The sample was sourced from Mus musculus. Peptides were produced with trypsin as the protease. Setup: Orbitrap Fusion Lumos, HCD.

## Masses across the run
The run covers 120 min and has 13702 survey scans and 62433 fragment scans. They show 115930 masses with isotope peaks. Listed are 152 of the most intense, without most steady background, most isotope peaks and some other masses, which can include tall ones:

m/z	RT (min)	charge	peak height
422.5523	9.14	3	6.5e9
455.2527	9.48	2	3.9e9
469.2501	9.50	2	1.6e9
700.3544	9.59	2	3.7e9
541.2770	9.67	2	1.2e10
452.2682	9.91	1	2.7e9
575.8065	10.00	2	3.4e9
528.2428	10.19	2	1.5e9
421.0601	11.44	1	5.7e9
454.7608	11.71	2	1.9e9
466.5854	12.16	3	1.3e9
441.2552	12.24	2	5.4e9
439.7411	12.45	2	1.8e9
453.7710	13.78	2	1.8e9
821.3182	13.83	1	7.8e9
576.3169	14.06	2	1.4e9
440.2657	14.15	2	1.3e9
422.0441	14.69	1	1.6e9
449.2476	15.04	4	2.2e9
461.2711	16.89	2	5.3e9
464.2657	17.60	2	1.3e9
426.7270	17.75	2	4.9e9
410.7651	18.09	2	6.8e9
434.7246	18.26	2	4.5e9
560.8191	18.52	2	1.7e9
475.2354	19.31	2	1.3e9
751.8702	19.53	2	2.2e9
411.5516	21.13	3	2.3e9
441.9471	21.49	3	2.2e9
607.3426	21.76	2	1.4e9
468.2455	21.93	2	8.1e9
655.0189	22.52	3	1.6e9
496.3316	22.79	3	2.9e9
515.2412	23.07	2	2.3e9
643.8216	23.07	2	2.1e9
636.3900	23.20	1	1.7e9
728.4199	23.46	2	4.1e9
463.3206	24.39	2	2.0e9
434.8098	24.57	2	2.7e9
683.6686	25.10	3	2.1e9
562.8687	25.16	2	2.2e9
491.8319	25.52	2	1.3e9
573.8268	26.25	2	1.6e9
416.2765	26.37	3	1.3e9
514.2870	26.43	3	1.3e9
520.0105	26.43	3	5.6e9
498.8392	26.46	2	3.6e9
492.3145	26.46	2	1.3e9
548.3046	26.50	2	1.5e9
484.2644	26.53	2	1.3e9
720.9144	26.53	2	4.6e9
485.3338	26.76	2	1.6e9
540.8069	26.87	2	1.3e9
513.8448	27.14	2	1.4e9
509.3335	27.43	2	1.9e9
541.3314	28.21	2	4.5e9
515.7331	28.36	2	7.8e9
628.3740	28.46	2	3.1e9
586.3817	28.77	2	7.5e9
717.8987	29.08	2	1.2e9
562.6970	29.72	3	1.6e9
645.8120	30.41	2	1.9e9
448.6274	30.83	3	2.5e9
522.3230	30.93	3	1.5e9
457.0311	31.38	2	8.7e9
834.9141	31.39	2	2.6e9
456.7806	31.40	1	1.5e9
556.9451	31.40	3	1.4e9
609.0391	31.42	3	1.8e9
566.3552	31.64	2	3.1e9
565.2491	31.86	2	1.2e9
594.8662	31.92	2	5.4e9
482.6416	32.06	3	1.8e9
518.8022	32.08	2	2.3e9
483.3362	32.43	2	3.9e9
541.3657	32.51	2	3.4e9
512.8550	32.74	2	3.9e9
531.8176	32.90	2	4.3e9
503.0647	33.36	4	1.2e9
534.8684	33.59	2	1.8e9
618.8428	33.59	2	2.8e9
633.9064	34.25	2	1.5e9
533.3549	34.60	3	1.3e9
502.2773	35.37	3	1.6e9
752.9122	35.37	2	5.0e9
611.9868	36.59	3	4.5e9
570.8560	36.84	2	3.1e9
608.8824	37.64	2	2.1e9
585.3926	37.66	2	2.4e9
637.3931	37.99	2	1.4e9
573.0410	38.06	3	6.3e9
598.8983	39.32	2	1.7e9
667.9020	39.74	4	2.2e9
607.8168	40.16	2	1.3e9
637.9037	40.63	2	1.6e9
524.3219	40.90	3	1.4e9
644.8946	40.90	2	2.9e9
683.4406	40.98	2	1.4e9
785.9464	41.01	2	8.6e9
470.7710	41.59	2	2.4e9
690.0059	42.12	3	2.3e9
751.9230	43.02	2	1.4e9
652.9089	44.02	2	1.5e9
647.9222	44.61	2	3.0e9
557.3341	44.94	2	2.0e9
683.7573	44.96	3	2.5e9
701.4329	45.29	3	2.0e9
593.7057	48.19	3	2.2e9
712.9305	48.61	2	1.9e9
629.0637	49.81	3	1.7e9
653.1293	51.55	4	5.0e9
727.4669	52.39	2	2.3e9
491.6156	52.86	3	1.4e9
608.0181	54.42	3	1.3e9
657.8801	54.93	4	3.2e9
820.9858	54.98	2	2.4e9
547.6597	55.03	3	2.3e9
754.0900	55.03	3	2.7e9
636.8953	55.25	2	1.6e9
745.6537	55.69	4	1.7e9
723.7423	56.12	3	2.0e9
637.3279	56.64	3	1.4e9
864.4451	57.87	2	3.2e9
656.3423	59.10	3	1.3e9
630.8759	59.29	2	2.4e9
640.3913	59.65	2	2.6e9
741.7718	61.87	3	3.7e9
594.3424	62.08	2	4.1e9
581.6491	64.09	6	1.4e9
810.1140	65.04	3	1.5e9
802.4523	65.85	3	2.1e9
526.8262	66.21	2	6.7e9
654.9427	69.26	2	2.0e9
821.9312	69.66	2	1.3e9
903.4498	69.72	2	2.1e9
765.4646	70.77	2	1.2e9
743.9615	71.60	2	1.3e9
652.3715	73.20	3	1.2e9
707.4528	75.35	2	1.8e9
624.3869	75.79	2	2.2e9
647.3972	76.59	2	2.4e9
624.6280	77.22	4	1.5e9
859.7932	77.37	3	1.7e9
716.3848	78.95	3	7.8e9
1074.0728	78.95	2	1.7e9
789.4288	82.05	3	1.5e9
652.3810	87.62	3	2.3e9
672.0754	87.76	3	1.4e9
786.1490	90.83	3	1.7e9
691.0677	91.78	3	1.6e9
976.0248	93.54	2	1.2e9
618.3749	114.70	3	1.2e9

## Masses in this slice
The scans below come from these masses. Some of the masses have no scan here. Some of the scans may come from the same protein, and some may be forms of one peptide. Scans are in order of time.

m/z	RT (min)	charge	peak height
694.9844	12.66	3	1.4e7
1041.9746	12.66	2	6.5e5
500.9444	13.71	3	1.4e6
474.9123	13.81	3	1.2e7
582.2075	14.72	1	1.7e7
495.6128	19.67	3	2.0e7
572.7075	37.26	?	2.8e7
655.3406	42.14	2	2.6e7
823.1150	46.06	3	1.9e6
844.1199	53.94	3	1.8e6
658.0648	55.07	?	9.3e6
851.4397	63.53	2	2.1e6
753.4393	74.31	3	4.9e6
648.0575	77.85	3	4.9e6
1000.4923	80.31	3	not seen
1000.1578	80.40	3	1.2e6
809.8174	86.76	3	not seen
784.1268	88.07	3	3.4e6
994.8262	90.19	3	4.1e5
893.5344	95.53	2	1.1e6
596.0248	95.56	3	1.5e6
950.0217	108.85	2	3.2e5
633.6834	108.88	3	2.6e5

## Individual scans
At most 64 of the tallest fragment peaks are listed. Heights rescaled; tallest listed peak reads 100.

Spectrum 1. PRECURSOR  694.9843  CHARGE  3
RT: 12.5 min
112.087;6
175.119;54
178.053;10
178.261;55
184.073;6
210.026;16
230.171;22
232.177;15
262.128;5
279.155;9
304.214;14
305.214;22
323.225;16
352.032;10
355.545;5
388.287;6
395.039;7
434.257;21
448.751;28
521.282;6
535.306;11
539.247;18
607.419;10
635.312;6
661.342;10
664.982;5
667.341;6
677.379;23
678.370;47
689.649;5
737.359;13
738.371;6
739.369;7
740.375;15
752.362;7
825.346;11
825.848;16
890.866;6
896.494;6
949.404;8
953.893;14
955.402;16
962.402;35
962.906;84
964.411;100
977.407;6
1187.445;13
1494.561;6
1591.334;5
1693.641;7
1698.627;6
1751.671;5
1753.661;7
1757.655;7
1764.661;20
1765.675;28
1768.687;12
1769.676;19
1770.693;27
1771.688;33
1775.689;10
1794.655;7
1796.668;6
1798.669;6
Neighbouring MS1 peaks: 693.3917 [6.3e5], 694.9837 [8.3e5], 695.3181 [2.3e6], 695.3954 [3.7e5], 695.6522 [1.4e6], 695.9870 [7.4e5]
Shortlist:
- (+304.21)-ETC(+57.02)GC(+57.02)C(+57.02)DC(+57.02)EK(+304.21)R (prob. 0.99)
Matched peaks: 175.119 -> y1; 448.751 -> y4^2; 305.214 -> tag ion; 434.257 -> b1; 825.848 -> y10^2 M+1; 304.214 -> y2^2; 1187.445 -> b7; 535.306 -> b2; 825.346 -> y10^2; 607.419 -> y2; 752.362 -> b4; 112.087 -> R-17 immonium; 896.494 -> y4; 667.341 -> a3

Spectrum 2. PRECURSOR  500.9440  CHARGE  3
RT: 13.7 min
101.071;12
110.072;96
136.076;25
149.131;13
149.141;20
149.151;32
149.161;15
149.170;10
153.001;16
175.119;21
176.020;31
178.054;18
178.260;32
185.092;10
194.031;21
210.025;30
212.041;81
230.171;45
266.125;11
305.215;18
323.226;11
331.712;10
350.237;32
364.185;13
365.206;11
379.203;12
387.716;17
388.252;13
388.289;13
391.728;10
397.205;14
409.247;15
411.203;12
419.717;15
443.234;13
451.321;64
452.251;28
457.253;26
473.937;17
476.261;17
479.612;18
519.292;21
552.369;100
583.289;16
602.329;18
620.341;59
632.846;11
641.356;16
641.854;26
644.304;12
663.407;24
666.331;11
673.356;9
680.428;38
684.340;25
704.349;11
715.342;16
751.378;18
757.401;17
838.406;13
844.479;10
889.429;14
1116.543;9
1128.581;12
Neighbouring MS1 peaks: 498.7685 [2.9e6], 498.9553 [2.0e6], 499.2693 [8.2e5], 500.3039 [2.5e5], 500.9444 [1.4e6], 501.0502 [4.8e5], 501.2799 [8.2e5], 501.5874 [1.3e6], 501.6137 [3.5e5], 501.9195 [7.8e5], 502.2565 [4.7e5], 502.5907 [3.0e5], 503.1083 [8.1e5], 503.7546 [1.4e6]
Shortlist:
- (+304.21)-M(+15.99)MTHQTK(+304.21) (prob. 0.98)
Matched peaks: 552.369 -> y2; 110.072 -> H immonium; 451.321 -> y1; 620.341 -> b3-64; 680.428 -> y3; 452.251 -> b1; 684.340 -> b3; 663.407 -> y3-17; 519.292 -> b2-64; 479.612 -> parent-64^3; 305.215 -> tag ion; 757.401 -> b4-64; 583.289 -> b2; 409.247 -> y4^2; 101.071 -> Q immonium; 411.203 -> b4^2; 666.331 -> b3-18; 331.712 -> y3-18^2

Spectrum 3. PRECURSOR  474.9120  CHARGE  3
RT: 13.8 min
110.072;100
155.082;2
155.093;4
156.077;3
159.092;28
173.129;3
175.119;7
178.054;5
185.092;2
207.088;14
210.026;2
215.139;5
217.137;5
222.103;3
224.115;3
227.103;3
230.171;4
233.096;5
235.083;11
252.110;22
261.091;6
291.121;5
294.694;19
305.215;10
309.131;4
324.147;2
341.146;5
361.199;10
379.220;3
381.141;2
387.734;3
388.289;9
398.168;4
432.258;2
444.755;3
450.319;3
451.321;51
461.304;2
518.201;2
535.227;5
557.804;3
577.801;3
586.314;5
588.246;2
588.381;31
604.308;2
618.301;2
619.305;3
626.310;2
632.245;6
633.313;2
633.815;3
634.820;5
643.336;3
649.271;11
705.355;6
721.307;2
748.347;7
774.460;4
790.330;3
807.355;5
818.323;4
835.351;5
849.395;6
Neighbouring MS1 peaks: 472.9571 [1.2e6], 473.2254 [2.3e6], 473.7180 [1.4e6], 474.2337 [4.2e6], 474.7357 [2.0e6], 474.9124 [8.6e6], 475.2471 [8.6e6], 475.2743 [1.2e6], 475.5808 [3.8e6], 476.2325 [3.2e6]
Shortlist:
- HNGPENWHK(+304.21) (prob. 0.99)
Matched peaks: 110.072 -> H immonium; 451.321 -> y1; 588.381 -> y2; 159.092 -> W immonium; 252.110 -> b2; 294.694 -> y2^2; 235.083 -> b2-17; 649.271 -> b6; 305.215 -> tag ion; 632.245 -> b6-17; 341.146 -> internal-PEN; 586.314 -> y7^2; 835.351 -> b7; 535.227 -> b5; 634.820 -> y8-17^2; 807.355 -> a7; 291.121 -> b3-18; 309.131 -> b3; 774.460 -> y3; 818.323 -> b7-17; 398.168 -> internal-NGPE; 379.220 -> y3-17^2; 557.804 -> y6^2; 643.336 -> y8^2; 444.755 -> y4^2; 224.115 -> a2; 577.801 -> y7-17^2; 227.103 -> internal-PE; 387.734 -> y3^2; 324.147 -> internal-WH; 518.201 -> b5-17; 155.082 -> internal-GP

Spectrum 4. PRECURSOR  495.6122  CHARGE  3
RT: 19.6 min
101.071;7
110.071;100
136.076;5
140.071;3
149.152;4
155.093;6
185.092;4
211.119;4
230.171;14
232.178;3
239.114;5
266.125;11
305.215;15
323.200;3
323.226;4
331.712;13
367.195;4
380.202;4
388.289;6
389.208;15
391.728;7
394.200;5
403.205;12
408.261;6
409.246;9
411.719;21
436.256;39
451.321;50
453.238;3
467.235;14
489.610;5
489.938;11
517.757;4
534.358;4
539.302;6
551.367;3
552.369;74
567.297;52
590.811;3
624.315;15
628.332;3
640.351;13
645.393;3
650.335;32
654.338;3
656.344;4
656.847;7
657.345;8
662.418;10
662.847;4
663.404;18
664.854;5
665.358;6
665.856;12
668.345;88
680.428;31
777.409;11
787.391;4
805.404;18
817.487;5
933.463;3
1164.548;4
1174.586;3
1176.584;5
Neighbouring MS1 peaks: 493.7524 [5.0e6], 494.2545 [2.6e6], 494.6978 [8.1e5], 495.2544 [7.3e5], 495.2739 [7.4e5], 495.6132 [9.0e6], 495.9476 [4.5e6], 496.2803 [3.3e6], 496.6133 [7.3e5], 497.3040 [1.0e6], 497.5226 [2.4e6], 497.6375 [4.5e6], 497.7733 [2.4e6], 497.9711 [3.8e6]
Against scan 2, the neutral mass is about 16.00 Da lighter. The peaks in common include that scan's y1, y2, y3 and y4^2. Shifted by that mass, divided by the ion's charge: scan 2's b1 to 436.256, b2 to 567.297, b3 to 668.345, b4^2 to 403.205.
Shortlist:
- (+304.21)-MMTHQTK(+304.21) (prob. 0.99)
Matched peaks: 110.071 -> H immonium; 668.345 -> b3; 552.369 -> y2; 567.297 -> b2; 451.321 -> y1; 436.256 -> b1; 650.335 -> b3-18; 680.428 -> y3; 663.404 -> y3-17; 805.404 -> b4; 305.215 -> tag ion; 467.235 -> b5^2; 640.351 -> a3; 331.712 -> y3-18^2; 403.205 -> b4^2; 777.409 -> a4; 489.938 -> parent-17^3; 266.125 -> internal-HQ; 662.418 -> y3-18; 409.246 -> y4^2; 101.071 -> Q immonium; 408.261 -> a1; 539.302 -> a2; 817.487 -> y4; 489.610 -> parent-18^3; 239.114 -> internal-TH; 394.200 -> b4-18^2; 534.358 -> y2-18; 211.119 -> internal-TH-28; 787.391 -> b4-18; 517.757 -> b6^2; 933.463 -> b5

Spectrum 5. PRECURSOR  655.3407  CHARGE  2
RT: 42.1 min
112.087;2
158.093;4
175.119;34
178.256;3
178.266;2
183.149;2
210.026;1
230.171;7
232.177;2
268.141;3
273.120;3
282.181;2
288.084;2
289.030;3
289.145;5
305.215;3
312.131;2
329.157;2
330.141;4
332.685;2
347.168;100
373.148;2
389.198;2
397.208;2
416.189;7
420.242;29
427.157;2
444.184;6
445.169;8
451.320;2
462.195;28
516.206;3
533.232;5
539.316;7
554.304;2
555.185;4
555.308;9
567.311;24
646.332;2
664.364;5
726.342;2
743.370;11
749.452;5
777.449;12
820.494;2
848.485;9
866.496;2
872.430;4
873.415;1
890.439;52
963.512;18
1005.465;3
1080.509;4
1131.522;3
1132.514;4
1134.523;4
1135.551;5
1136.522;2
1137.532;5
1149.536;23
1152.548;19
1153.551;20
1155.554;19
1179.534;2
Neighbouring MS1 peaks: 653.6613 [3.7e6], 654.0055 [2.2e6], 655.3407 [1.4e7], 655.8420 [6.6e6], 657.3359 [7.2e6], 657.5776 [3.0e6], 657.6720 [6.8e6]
Shortlist:
- (+304.21)-DFPIAN(+0.98)GDR (prob. 0.99)
Matched peaks: 347.168 -> y3; 890.439 -> y8; 175.119 -> y1; 420.242 -> b1; 462.195 -> y4; 567.311 -> b2; 963.512 -> b6; 777.449 -> b4; 743.370 -> y7; 848.485 -> b5; 445.169 -> y4-17; 539.316 -> a2; 444.184 -> y4-18; 1135.551 -> b8; 749.452 -> a4; 664.364 -> b3; 533.232 -> y5; 330.141 -> y3-17; 872.430 -> y8-18; 158.093 -> y1-17; 516.206 -> y5-17; 305.215 -> tag ion; 273.120 -> y2-17; 112.087 -> R-17 immonium; 646.332 -> parent-18^2; 397.208 -> internal-PIAN(+0.98); 820.494 -> a5; 329.157 -> y3-18; 288.084 -> internal-N(+0.98)GD; 726.342 -> y7-17; 282.181 -> internal-PIA; 873.415 -> y8-17

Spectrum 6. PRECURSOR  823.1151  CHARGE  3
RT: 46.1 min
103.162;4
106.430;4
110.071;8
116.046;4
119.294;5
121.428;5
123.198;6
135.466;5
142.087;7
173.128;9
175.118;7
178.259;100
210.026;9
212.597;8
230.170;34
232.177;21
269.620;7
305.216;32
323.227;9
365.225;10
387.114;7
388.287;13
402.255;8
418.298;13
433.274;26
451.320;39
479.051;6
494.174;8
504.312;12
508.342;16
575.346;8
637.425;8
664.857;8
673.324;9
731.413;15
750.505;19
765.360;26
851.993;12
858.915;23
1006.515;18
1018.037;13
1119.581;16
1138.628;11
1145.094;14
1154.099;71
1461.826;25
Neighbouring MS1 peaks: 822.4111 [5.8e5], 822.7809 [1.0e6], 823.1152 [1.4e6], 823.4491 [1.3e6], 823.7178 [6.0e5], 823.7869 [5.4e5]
Shortlist:
- (+304.21)-QAASSQEPSELEELRGK(+304.21) (prob. 0.90)
Matched peaks: 451.320 -> y1; 305.216 -> tag ion; 433.274 -> b1; 1461.826 -> y10; 1006.515 -> b7; 508.342 -> y2; 731.413 -> y10^2; 1018.037 -> y16^2; 504.312 -> b2; 575.346 -> b3

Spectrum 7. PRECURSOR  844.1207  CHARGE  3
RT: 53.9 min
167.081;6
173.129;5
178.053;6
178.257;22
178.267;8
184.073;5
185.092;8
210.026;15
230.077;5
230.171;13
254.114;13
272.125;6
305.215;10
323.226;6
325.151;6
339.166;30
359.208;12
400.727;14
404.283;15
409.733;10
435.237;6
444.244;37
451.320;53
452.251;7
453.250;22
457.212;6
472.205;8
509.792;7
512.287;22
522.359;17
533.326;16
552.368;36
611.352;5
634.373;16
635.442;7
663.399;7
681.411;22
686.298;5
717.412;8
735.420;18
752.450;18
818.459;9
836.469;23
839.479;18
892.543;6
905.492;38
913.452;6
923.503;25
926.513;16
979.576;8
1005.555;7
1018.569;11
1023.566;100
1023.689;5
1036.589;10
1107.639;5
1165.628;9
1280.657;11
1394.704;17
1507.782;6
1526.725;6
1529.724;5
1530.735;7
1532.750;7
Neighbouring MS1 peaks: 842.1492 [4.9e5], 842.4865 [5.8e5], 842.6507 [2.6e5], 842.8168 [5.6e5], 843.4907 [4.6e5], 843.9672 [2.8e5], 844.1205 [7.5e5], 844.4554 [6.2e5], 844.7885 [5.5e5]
Shortlist:
- (+304.21)-VETTTSLEN(+0.98)GGLPSSAETK(+304.21) (prob. 0.98)
Matched peaks: 1023.566 -> y7; 451.320 -> y1; 905.492 -> b6-18; 552.368 -> y2; 923.503 -> b6; 836.469 -> b5; 681.411 -> y3; 512.287 -> y7^2; 839.479 -> y5; 752.450 -> y4; 735.420 -> b4; 1394.704 -> b11; 634.373 -> b3; 533.326 -> b2; 926.513 -> y6; 404.283 -> b1; 254.114 -> internal-PSS-18; 1018.569 -> b7-18; 1280.657 -> b9; 305.215 -> tag ion; 1036.589 -> b7; 818.459 -> b5-18; 1165.628 -> b8; 472.205 -> internal-PSSAE; 717.412 -> b4-18; 185.092 -> internal-PS; 1005.555 -> y7-18; 663.399 -> y3-18; 272.125 -> internal-PSS; 1507.782 -> b12; 167.081 -> internal-PS-18; 230.077 -> internal-N(+0.98)GG

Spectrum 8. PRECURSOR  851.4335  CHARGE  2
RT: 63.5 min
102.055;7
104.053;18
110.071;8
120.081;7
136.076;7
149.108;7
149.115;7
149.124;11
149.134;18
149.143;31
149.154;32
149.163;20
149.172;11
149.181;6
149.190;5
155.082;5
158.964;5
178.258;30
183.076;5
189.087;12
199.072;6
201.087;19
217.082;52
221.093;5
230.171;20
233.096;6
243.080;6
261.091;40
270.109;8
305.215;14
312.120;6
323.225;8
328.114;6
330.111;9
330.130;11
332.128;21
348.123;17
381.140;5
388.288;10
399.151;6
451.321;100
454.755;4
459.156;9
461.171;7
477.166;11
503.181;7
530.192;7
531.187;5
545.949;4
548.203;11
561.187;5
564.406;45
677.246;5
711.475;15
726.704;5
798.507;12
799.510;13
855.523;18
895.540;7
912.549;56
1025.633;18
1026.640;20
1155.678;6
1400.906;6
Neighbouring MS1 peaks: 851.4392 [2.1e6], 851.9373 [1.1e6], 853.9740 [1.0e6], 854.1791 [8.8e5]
Shortlist:
- SEMEAELGGSFIK(+304.21) (prob. 0.90)
Matched peaks: 451.321 -> y1; 912.549 -> y6; 217.082 -> b2; 564.406 -> y2; 261.091 -> internal-EM; 332.128 -> internal-MEA; 1026.640 -> y7 M+1; 201.087 -> internal-EA; 104.053 -> M immonium; 855.523 -> y5; 1025.633 -> y7; 348.123 -> b3; 711.475 -> y3; 305.215 -> tag ion; 799.510 -> y4 M+1; 798.507 -> y4; 189.087 -> a2; 330.130 -> internal-EAE; 548.203 -> b5; 477.166 -> b4; 459.156 -> b4-18; 330.111 -> b3-18; 530.192 -> b5-18; 461.171 -> internal-EMEA; 102.055 -> E immonium; 120.081 -> F immonium; 312.120 -> internal-EAE-18; 199.072 -> b2-18; 243.080 -> internal-EM-18; 233.096 -> internal-EM-28; 183.076 -> internal-EA-18; 677.246 -> b6

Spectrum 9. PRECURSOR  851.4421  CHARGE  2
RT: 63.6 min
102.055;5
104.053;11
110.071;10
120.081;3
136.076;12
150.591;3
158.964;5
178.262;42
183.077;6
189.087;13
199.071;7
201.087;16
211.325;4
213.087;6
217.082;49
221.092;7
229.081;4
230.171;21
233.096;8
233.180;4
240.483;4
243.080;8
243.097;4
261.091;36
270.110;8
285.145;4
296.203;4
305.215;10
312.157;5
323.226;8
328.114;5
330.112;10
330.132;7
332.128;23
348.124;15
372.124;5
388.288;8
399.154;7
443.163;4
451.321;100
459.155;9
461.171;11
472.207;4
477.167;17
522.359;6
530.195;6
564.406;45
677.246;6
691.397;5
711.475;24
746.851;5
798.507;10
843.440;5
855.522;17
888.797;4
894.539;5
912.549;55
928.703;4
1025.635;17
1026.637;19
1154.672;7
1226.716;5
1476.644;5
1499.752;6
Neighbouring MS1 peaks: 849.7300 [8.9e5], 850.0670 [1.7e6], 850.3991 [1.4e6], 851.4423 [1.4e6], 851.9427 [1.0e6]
The same precursor as scan 8 and at about the same time. Shared peaks include scan 8's b6, y1, y2, y3, y4, y5, y6 and y7.
Shortlist:
- SEMEAELGGSFIK(+304.21) (prob. 0.99)
Matched peaks: 451.321 -> y1; 912.549 -> y6; 217.082 -> b2; 564.406 -> y2; 261.091 -> internal-EM; 711.475 -> y3; 332.128 -> internal-MEA; 1026.637 -> y7 M+1; 1025.635 -> y7; 477.167 -> b4; 855.522 -> y5; 201.087 -> internal-EA; 348.124 -> b3; 189.087 -> a2; 461.171 -> internal-EMEA; 104.053 -> M immonium; 330.112 -> b3-18; 305.215 -> tag ion; 798.507 -> y4; 459.155 -> b4-18; 233.096 -> internal-EM-28; 243.080 -> internal-EM-18; 1154.672 -> y8; 330.132 -> internal-EAE; 199.071 -> b2-18; 677.246 -> b6; 530.195 -> b5-18; 183.077 -> internal-EA-18; 894.539 -> y6-18; 102.055 -> E immonium; 120.081 -> F immonium

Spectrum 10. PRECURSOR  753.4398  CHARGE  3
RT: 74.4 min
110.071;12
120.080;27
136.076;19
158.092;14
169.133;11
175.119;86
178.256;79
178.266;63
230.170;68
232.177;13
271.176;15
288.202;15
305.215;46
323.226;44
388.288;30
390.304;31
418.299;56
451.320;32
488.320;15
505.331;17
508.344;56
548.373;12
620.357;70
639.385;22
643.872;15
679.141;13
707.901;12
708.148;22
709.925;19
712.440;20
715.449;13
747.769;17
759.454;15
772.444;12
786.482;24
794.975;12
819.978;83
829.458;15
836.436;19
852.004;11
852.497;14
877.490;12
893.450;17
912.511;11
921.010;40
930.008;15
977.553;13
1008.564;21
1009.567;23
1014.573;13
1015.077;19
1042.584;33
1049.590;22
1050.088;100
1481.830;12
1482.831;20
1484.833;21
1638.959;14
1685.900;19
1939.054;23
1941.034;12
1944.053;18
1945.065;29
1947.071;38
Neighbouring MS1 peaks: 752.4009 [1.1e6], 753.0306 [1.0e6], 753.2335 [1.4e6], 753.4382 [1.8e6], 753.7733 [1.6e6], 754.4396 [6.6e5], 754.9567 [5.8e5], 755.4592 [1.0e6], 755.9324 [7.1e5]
Shortlist:
- (+304.21)-ISDSEGFK(+304.21)ANLSLLR (prob. 0.99)
Matched peaks: 175.119 -> y1; 819.978 -> y12^2; 620.357 -> b3; 418.299 -> b1; 305.215 -> tag ion; 921.010 -> y14^2; 1042.584 -> b14^2; 390.304 -> a1; 120.080 -> F immonium; 786.482 -> y7; 836.436 -> b5; 747.769 -> parent-17^3; 505.331 -> b2; 893.450 -> b6; 288.202 -> y2; 271.176 -> y2-17; 488.320 -> y4; 829.458 -> b10^2; 1638.959 -> y12; 158.092 -> y1-17; 977.553 -> b13-17^2; 715.449 -> y6; 772.444 -> b9^2; 877.490 -> y13^2

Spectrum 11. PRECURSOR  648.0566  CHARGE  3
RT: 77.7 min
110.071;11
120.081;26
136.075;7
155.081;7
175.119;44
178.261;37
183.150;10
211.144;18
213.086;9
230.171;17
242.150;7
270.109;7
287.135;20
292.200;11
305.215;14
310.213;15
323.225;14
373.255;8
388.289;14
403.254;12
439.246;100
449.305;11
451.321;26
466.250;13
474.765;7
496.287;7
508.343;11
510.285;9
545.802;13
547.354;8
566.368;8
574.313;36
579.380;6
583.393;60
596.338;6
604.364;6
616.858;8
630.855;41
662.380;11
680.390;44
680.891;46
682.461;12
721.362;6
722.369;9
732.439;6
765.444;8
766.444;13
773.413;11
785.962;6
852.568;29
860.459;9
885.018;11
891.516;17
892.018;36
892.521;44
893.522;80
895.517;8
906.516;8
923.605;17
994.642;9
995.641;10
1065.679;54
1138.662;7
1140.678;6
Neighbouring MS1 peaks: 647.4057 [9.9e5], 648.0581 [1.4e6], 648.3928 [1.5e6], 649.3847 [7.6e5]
Shortlist:
- (+304.21)-RFGPDAAAGLVPLVVR (prob. 0.99)
Matched peaks: 439.246 -> b5^2; 583.393 -> y5; 1065.679 -> y11; 680.891 -> b11^2 M+1; 680.390 -> b11^2; 175.119 -> y1; 630.855 -> b10^2; 574.313 -> b9^2; 852.568 -> y8; 120.081 -> F immonium; 211.144 -> internal-PL; 923.605 -> y9; 310.213 -> internal-LVP; 305.215 -> tag ion; 545.802 -> b8^2; 466.250 -> b6-17^2; 682.461 -> y6; 292.200 -> y5^2; 995.641 -> y10 M+1; 183.150 -> internal-PL-28; 994.642 -> y10; 213.086 -> internal-PD; 860.459 -> b5-17; 510.285 -> b7^2; 566.368 -> y5-17; 373.255 -> y3; 474.765 -> b6^2; 270.109 -> internal-GPD; 155.081 -> internal-GP; 242.150 -> internal-AGL

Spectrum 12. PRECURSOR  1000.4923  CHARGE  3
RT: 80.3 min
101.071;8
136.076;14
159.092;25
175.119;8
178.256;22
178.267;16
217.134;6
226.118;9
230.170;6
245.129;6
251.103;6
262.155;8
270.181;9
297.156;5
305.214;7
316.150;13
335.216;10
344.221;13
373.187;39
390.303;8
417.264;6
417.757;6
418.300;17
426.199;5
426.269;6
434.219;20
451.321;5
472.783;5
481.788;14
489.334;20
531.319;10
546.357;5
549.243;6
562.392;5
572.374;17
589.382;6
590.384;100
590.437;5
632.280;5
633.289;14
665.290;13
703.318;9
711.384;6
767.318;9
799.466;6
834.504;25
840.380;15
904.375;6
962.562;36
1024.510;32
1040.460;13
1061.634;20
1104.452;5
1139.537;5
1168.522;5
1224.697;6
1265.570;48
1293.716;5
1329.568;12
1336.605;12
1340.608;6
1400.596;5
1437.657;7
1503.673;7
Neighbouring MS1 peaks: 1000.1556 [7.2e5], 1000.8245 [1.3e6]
Shortlist:
- (+304.21)-IATPFQVYSWTAPQAEHAM(+15.99)DC(+57.02)VR at M+1 (prob. 0.99)
Matched peaks: 590.384 -> b3; 1265.570 -> y11-64; 373.187 -> internal-PFQ; 962.562 -> b6; 159.092 -> W immonium; 834.504 -> b5; 1061.634 -> b7; 434.219 -> y3; 489.334 -> b2; 572.374 -> b3-18; 418.300 -> b1; 840.380 -> y7-64; 136.076 -> Y immonium; 633.289 -> y11-64^2; 665.290 -> y11^2; 1040.460 -> y9-64; 1336.605 -> y12-64; 1329.568 -> y11; 226.118 -> internal-PQ; 703.318 -> y6-64; 767.318 -> y6; 175.119 -> y1; 101.071 -> Q immonium; 390.303 -> a1; 1437.657 -> y13-64; 305.214 -> tag ion; 217.134 -> internal-PF-28; 549.243 -> y4; 245.129 -> internal-PF; 1224.697 -> b8; 251.103 -> internal-YS; 904.375 -> y7; 426.199 -> internal-PQAE; 562.392 -> a3; 1400.596 -> y12; 1168.522 -> y10-64; 1104.452 -> y9; 297.156 -> internal-APQ; 632.280 -> y5-64; 1293.716 -> b9-18

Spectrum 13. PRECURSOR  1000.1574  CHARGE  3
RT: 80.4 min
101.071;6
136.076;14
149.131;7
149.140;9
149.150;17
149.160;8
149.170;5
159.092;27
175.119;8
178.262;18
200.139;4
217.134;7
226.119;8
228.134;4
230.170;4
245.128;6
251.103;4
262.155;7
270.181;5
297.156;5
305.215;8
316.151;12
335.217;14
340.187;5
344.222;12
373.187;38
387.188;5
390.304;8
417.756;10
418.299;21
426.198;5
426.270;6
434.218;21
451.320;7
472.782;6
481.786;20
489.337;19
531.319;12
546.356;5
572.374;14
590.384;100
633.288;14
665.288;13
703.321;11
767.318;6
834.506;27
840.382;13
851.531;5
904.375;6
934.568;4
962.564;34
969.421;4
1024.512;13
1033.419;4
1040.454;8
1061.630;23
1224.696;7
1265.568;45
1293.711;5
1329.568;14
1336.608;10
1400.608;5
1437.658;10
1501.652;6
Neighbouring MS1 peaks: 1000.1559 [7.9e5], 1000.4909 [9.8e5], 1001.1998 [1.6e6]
Shortlist:
- (+304.21)-IATPFQVYSWTAPQAEHAM(+15.99)DC(+57.02)VR (prob. 0.99)
Matched peaks: 590.384 -> b3; 1265.568 -> y11-64; 373.187 -> internal-PFQ; 962.564 -> b6; 834.506 -> b5; 159.092 -> W immonium; 1061.630 -> b7; 434.218 -> y3; 418.299 -> b1; 489.337 -> b2; 633.288 -> y11-64^2; 572.374 -> b3-18; 1329.568 -> y11; 136.076 -> Y immonium; 840.382 -> y7-64; 665.288 -> y11^2; 703.321 -> y6-64; 1437.658 -> y13-64; 1336.608 -> y12-64; 226.119 -> internal-PQ; 1040.454 -> y9-64; 305.215 -> tag ion; 390.304 -> a1; 175.119 -> y1; 1224.696 -> b8; 217.134 -> internal-PF-28; 904.375 -> y7; 101.071 -> Q immonium; 767.318 -> y6; 245.128 -> internal-PF; 1501.652 -> y13; 1293.711 -> b9-18; 297.156 -> internal-APQ; 426.198 -> internal-PQAE; 1400.608 -> y12; 200.139 -> internal-QV-28; 969.421 -> y16^2; 1033.419 -> y8; 251.103 -> internal-YS; 934.568 -> a6; 228.134 -> internal-QV

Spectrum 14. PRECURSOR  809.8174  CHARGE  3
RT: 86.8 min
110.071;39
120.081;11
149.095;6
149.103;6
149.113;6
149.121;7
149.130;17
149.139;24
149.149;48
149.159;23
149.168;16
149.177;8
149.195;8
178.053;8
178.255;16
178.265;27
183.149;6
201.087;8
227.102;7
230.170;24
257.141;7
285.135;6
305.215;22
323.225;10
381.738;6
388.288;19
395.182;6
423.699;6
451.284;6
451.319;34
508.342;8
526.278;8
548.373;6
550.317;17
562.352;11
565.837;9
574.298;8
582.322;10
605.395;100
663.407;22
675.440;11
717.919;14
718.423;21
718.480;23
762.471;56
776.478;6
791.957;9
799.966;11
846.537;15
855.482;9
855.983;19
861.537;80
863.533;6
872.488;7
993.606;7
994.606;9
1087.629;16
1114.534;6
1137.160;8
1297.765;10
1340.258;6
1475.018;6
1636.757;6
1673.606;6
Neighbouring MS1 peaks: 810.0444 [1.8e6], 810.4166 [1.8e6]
Shortlist:
- (+304.21)-GTSIVVPEPLHFQLPGK(+304.21) (prob. 0.99)
Matched peaks: 605.395 -> y3; 861.537 -> b6; 762.471 -> b5; 110.071 -> H immonium; 451.319 -> y1; 718.480 -> y4; 663.407 -> b4; 305.215 -> tag ion; 718.423 -> b11^2 M+1; 550.317 -> b3; 1087.629 -> b8; 846.537 -> y5; 717.919 -> b11^2; 120.081 -> F immonium; 1297.765 -> b10; 565.837 -> y7^2; 994.606 -> y6 M+1; 855.482 -> b13^2; 508.342 -> y2; 526.278 -> internal-LHFQ; 574.298 -> internal-PEPLH; 993.606 -> y6; 227.102 -> internal-PE; 257.141 -> internal-HF-28; 285.135 -> internal-HF

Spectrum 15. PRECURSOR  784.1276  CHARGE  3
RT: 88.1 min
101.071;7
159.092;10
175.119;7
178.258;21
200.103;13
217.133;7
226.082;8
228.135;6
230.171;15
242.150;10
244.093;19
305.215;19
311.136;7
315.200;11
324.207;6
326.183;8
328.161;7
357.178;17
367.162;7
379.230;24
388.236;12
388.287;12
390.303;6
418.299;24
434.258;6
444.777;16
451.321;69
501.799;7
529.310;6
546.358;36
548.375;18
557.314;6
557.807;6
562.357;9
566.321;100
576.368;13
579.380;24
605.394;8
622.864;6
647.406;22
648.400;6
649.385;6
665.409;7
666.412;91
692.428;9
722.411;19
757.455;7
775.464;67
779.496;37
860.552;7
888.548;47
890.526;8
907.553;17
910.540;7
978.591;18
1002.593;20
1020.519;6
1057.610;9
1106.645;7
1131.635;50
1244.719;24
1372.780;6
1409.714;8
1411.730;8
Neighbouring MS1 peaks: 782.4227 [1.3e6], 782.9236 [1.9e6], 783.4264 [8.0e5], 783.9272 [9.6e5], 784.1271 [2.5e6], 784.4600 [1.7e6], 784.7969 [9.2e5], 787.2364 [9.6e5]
Shortlist:
- (+304.21)-LQTQLNELQAQLSQK(+304.21) (prob. 0.99)
Matched peaks: 666.412 -> y3; 451.321 -> y1; 775.464 -> b4; 1131.635 -> b7; 888.548 -> b5; 779.496 -> y4; 546.358 -> b2; 579.380 -> y2; 1244.719 -> b8; 418.299 -> b1; 647.406 -> b3; 1002.593 -> b6; 244.093 -> internal-NE; 305.215 -> tag ion; 978.591 -> y6; 357.178 -> internal-LNE; 907.553 -> y5; 200.103 -> internal-QA; 242.150 -> internal-QL; 562.357 -> y2-17; 890.526 -> y5-17; 226.082 -> internal-NE-18; 757.455 -> b4-18; 101.071 -> Q immonium; 1106.645 -> y7; 328.161 -> internal-QAQ; 860.552 -> a5; 228.135 -> internal-LN; 649.385 -> y3-17; 648.400 -> y3-18; 1372.780 -> b9; 390.303 -> a1

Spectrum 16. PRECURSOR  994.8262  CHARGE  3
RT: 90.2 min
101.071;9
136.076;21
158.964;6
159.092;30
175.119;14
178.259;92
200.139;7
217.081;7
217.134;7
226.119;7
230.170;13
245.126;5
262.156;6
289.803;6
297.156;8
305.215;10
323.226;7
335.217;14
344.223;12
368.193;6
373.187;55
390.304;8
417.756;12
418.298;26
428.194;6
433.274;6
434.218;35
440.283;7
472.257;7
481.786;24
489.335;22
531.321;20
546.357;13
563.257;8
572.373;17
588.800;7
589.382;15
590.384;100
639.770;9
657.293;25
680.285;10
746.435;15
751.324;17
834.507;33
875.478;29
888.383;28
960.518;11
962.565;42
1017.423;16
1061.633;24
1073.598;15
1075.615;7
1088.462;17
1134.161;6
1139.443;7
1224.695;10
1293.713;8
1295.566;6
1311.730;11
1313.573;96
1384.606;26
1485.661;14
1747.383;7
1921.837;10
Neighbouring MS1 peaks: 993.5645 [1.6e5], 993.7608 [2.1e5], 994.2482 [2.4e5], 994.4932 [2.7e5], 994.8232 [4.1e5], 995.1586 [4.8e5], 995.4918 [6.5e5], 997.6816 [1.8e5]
Compared with scan 13, this peptide measures about 15.99 Da lighter. The peaks in common include that scan's b2, b3, b5, b6, b7, b8, y1 and y3. Moved by the same mass, divided by the ion's charge: scan 13's y6 to 751.324, y7 to 888.383, y8 to 1017.423, y11 to 1313.573, y11^2 to 657.293.
Shortlist:
- (+304.21)-IATPFQVYSWTAPQAEHAMDC(+57.02)VR (prob. 0.99)
Matched peaks: 590.384 -> b3; 1313.573 -> y11; 373.187 -> internal-PFQ; 962.565 -> b6; 434.218 -> y3; 834.507 -> b5; 159.092 -> W immonium; 888.383 -> y7; 1384.606 -> y12; 418.298 -> b1; 657.293 -> y11^2; 1061.633 -> b7; 489.335 -> b2; 136.076 -> Y immonium; 1088.462 -> y9; 751.324 -> y6; 572.373 -> b3-18; 1017.423 -> y8; 175.119 -> y1; 1485.661 -> y13; 1311.730 -> b9; 680.285 -> y5; 305.215 -> tag ion; 1921.837 -> y16; 1224.695 -> b8; 101.071 -> Q immonium; 1293.713 -> b9-18; 390.304 -> a1; 563.257 -> internal-PQAEH; 297.156 -> internal-APQ; 226.119 -> internal-PQ; 217.134 -> internal-PF-28; 472.257 -> internal-PFQV; 1295.566 -> y11-18; 368.193 -> internal-APQA; 245.126 -> internal-PF

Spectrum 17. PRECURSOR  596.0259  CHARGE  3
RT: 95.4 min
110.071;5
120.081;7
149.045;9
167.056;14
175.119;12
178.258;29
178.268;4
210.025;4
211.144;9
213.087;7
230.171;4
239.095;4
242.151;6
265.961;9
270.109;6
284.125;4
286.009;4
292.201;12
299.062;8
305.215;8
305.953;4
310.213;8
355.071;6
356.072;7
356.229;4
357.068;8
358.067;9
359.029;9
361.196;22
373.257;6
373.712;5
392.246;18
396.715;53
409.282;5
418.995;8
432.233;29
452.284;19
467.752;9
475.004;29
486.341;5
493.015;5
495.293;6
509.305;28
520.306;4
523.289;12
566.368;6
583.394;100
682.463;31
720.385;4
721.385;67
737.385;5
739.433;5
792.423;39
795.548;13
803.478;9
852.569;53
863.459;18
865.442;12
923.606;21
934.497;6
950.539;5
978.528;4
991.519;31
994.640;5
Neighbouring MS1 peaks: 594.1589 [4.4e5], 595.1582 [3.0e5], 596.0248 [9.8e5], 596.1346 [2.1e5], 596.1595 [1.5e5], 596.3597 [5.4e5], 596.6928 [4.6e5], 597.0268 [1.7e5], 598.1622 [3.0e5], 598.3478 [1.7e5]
Against scan 11, the neutral mass is about 156.09 Da lighter. Recurring here: that scan's y1, y3, y5, y5^2, y6, y8, y9 and y10.
Shortlist:
- (+304.21)-FGPDAAAGLVPLVVR (prob. 0.99)
Matched peaks: 583.394 -> y5; 721.385 -> b4; 852.569 -> y8; 792.423 -> b5; 991.519 -> b8; 682.463 -> y6; 509.305 -> b2; 923.606 -> y9; 452.284 -> b1; 863.459 -> b6; 795.548 -> y7; 175.119 -> y1; 292.201 -> y5^2; 211.144 -> internal-PL; 310.213 -> internal-LVP; 305.215 -> tag ion; 213.087 -> internal-PD; 120.081 -> F immonium; 373.257 -> y3; 566.368 -> y5-17; 270.109 -> internal-GPD; 934.497 -> b7; 242.151 -> internal-AGL; 994.640 -> y10; 409.282 -> internal-VPLV; 486.341 -> y4; 284.125 -> internal-PDA; 356.229 -> y3-17

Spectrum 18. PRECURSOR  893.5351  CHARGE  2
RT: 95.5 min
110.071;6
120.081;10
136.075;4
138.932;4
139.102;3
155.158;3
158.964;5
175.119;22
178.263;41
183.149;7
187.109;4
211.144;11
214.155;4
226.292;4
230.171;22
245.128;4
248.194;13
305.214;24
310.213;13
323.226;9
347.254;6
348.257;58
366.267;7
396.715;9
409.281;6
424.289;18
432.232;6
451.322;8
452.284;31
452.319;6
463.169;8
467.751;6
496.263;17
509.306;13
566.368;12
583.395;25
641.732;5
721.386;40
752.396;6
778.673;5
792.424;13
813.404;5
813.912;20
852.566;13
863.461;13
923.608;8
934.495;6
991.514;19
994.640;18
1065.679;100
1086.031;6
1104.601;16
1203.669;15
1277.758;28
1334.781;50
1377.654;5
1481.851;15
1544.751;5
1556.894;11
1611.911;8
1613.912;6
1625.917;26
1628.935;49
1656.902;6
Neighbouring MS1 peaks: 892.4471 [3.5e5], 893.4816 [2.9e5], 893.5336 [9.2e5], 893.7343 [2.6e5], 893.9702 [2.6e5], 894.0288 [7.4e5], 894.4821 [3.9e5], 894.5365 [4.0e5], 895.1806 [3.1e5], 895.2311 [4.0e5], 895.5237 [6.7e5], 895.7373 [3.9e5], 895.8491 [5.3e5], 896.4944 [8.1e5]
The same neutral mass as scan 17, at another charge and at about the same time. Recurring here: scan 17's b6, b7, b8, y1, y5, y8, y9 and y10.
Shortlist:
- (+304.21)-FGPDAAAGLVPLVVR (prob. 0.99)
Matched peaks: 1065.679 -> y11; 1334.781 -> y14; 721.386 -> b4; 452.284 -> b1; 1277.758 -> y13; 583.395 -> y5; 305.214 -> tag ion; 175.119 -> y1; 991.514 -> b8; 424.289 -> a1; 994.640 -> y10; 1104.601 -> b9; 1203.669 -> b10; 792.424 -> b5; 863.461 -> b6; 310.213 -> internal-LVP; 509.306 -> b2; 852.566 -> y8; 566.368 -> y5-17; 211.144 -> internal-PL; 120.081 -> F immonium; 923.608 -> y9; 183.149 -> internal-PL-28; 934.495 -> b7; 409.281 -> internal-VPLV

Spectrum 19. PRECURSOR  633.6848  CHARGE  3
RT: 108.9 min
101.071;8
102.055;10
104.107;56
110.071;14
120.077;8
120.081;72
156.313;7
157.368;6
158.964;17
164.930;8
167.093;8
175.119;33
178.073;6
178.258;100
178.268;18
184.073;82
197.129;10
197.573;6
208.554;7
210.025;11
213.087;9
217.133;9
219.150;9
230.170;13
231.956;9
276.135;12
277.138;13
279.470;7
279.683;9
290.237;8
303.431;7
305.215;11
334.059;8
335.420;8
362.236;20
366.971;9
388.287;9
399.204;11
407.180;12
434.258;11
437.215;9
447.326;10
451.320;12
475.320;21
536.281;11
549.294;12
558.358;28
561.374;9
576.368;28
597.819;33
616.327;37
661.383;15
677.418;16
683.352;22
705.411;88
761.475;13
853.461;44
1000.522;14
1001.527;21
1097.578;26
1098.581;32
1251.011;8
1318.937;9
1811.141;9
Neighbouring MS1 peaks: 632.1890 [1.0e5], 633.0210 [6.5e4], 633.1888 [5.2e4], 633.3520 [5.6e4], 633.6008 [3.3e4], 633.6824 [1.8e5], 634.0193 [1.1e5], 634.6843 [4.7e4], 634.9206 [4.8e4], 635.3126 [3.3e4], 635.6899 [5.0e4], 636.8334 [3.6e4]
Shortlist:
- (+304.21)-GITEPPFGIFVFDR (prob. 0.99)
Matched peaks: 705.411 -> b4; 120.081 -> F immonium; 853.461 -> y7; 175.119 -> y1; 597.819 -> y10^2; 1098.581 -> y9 M+1; 576.368 -> b3; 558.358 -> b3-18; 1097.578 -> y9; 683.352 -> y5; 475.320 -> b2; 362.236 -> b1; 677.418 -> a4; 1000.522 -> y8; 549.294 -> y9^2; 399.204 -> internal-PPFG; 536.281 -> y4; 305.215 -> tag ion; 447.326 -> a2; 102.055 -> E immonium; 437.215 -> y3

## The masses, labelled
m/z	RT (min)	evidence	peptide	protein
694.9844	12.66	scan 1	(+304.21)-ETC(+57.02)GC(+57.02)C(+57.02)DC(+57.02)EK(+304.21)R	Col6a2
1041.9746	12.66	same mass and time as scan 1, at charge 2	(+304.21)-ETC(+57.02)GC(+57.02)C(+57.02)DC(+57.02)EK(+304.21)R	Col6a2
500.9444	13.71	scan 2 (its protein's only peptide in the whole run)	(+304.21)-M(+15.99)MTHQTK(+304.21)	mt-Nd2 (rests on one peptide)
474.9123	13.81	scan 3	HNGPENWHK(+304.21)	Ca2
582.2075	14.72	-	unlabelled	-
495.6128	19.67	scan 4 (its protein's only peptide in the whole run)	(+304.21)-MMTHQTK(+304.21)	mt-Nd2 (rests on one peptide)
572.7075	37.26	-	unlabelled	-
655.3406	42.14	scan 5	(+304.21)-DFPIAN(+0.98)GDR	Ca2
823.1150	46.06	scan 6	(+304.21)-QAASSQEPSELEELRGK(+304.21)	Numa1
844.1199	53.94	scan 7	(+304.21)-VETTTSLEN(+0.98)GGLPSSAETK(+304.21)	Cluh
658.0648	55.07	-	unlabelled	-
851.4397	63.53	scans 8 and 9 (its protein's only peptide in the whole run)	SEMEAELGGSFIK(+304.21)	Nudt13 (rests on one peptide)
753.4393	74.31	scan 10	(+304.21)-ISDSEGFK(+304.21)ANLSLLR	Sfpq
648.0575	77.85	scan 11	(+304.21)-RFGPDAAAGLVPLVVR	Rilp
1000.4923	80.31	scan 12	(+304.21)-IATPFQVYSWTAPQAEHAM(+15.99)DC(+57.02)VR at M+1	Cluh
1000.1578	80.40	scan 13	(+304.21)-IATPFQVYSWTAPQAEHAM(+15.99)DC(+57.02)VR	Cluh
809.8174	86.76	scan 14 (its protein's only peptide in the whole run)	(+304.21)-GTSIVVPEPLHFQLPGK(+304.21)	Ufsp2 (rests on one peptide)
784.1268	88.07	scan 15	(+304.21)-LQTQLNELQAQLSQK(+304.21)	Numa1
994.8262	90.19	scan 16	(+304.21)-IATPFQVYSWTAPQAEHAMDC(+57.02)VR	Cluh
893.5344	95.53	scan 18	(+304.21)-FGPDAAAGLVPLVVR	Rilp
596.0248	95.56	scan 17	(+304.21)-FGPDAAAGLVPLVVR	Rilp
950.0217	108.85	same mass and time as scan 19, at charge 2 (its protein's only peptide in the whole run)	(+304.21)-GITEPPFGIFVFDR	Dsg2 (rests on one peptide)
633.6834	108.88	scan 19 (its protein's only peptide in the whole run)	(+304.21)-GITEPPFGIFVFDR	Dsg2 (rests on one peptide)

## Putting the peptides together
- Scans 3 and 5: 2 peptides of Carbonic anhydrase 2 (Ca2, P00920). These scans cover residues 10-27 of its 260 residues.
- Scans 6 and 15: 2 peptides of Nuclear mitotic apparatus protein 1 (Numa1, E9Q7G0). These scans cover residues 266-282 and 1571-1585 of its 2094 residues.
- Scans 7, 12, 13 and 16: 2 peptides of Clustered mitochondria protein homolog (Cluh, Q5SW19). These scans cover residues 313-335 and 636-654 of its 1315 residues.
- Scans 11, 17 and 18: 2 peptides of Rab-interacting lysosomal protein (Rilp, Q5ND29). These scans cover residues 44-59 of its 369 residues.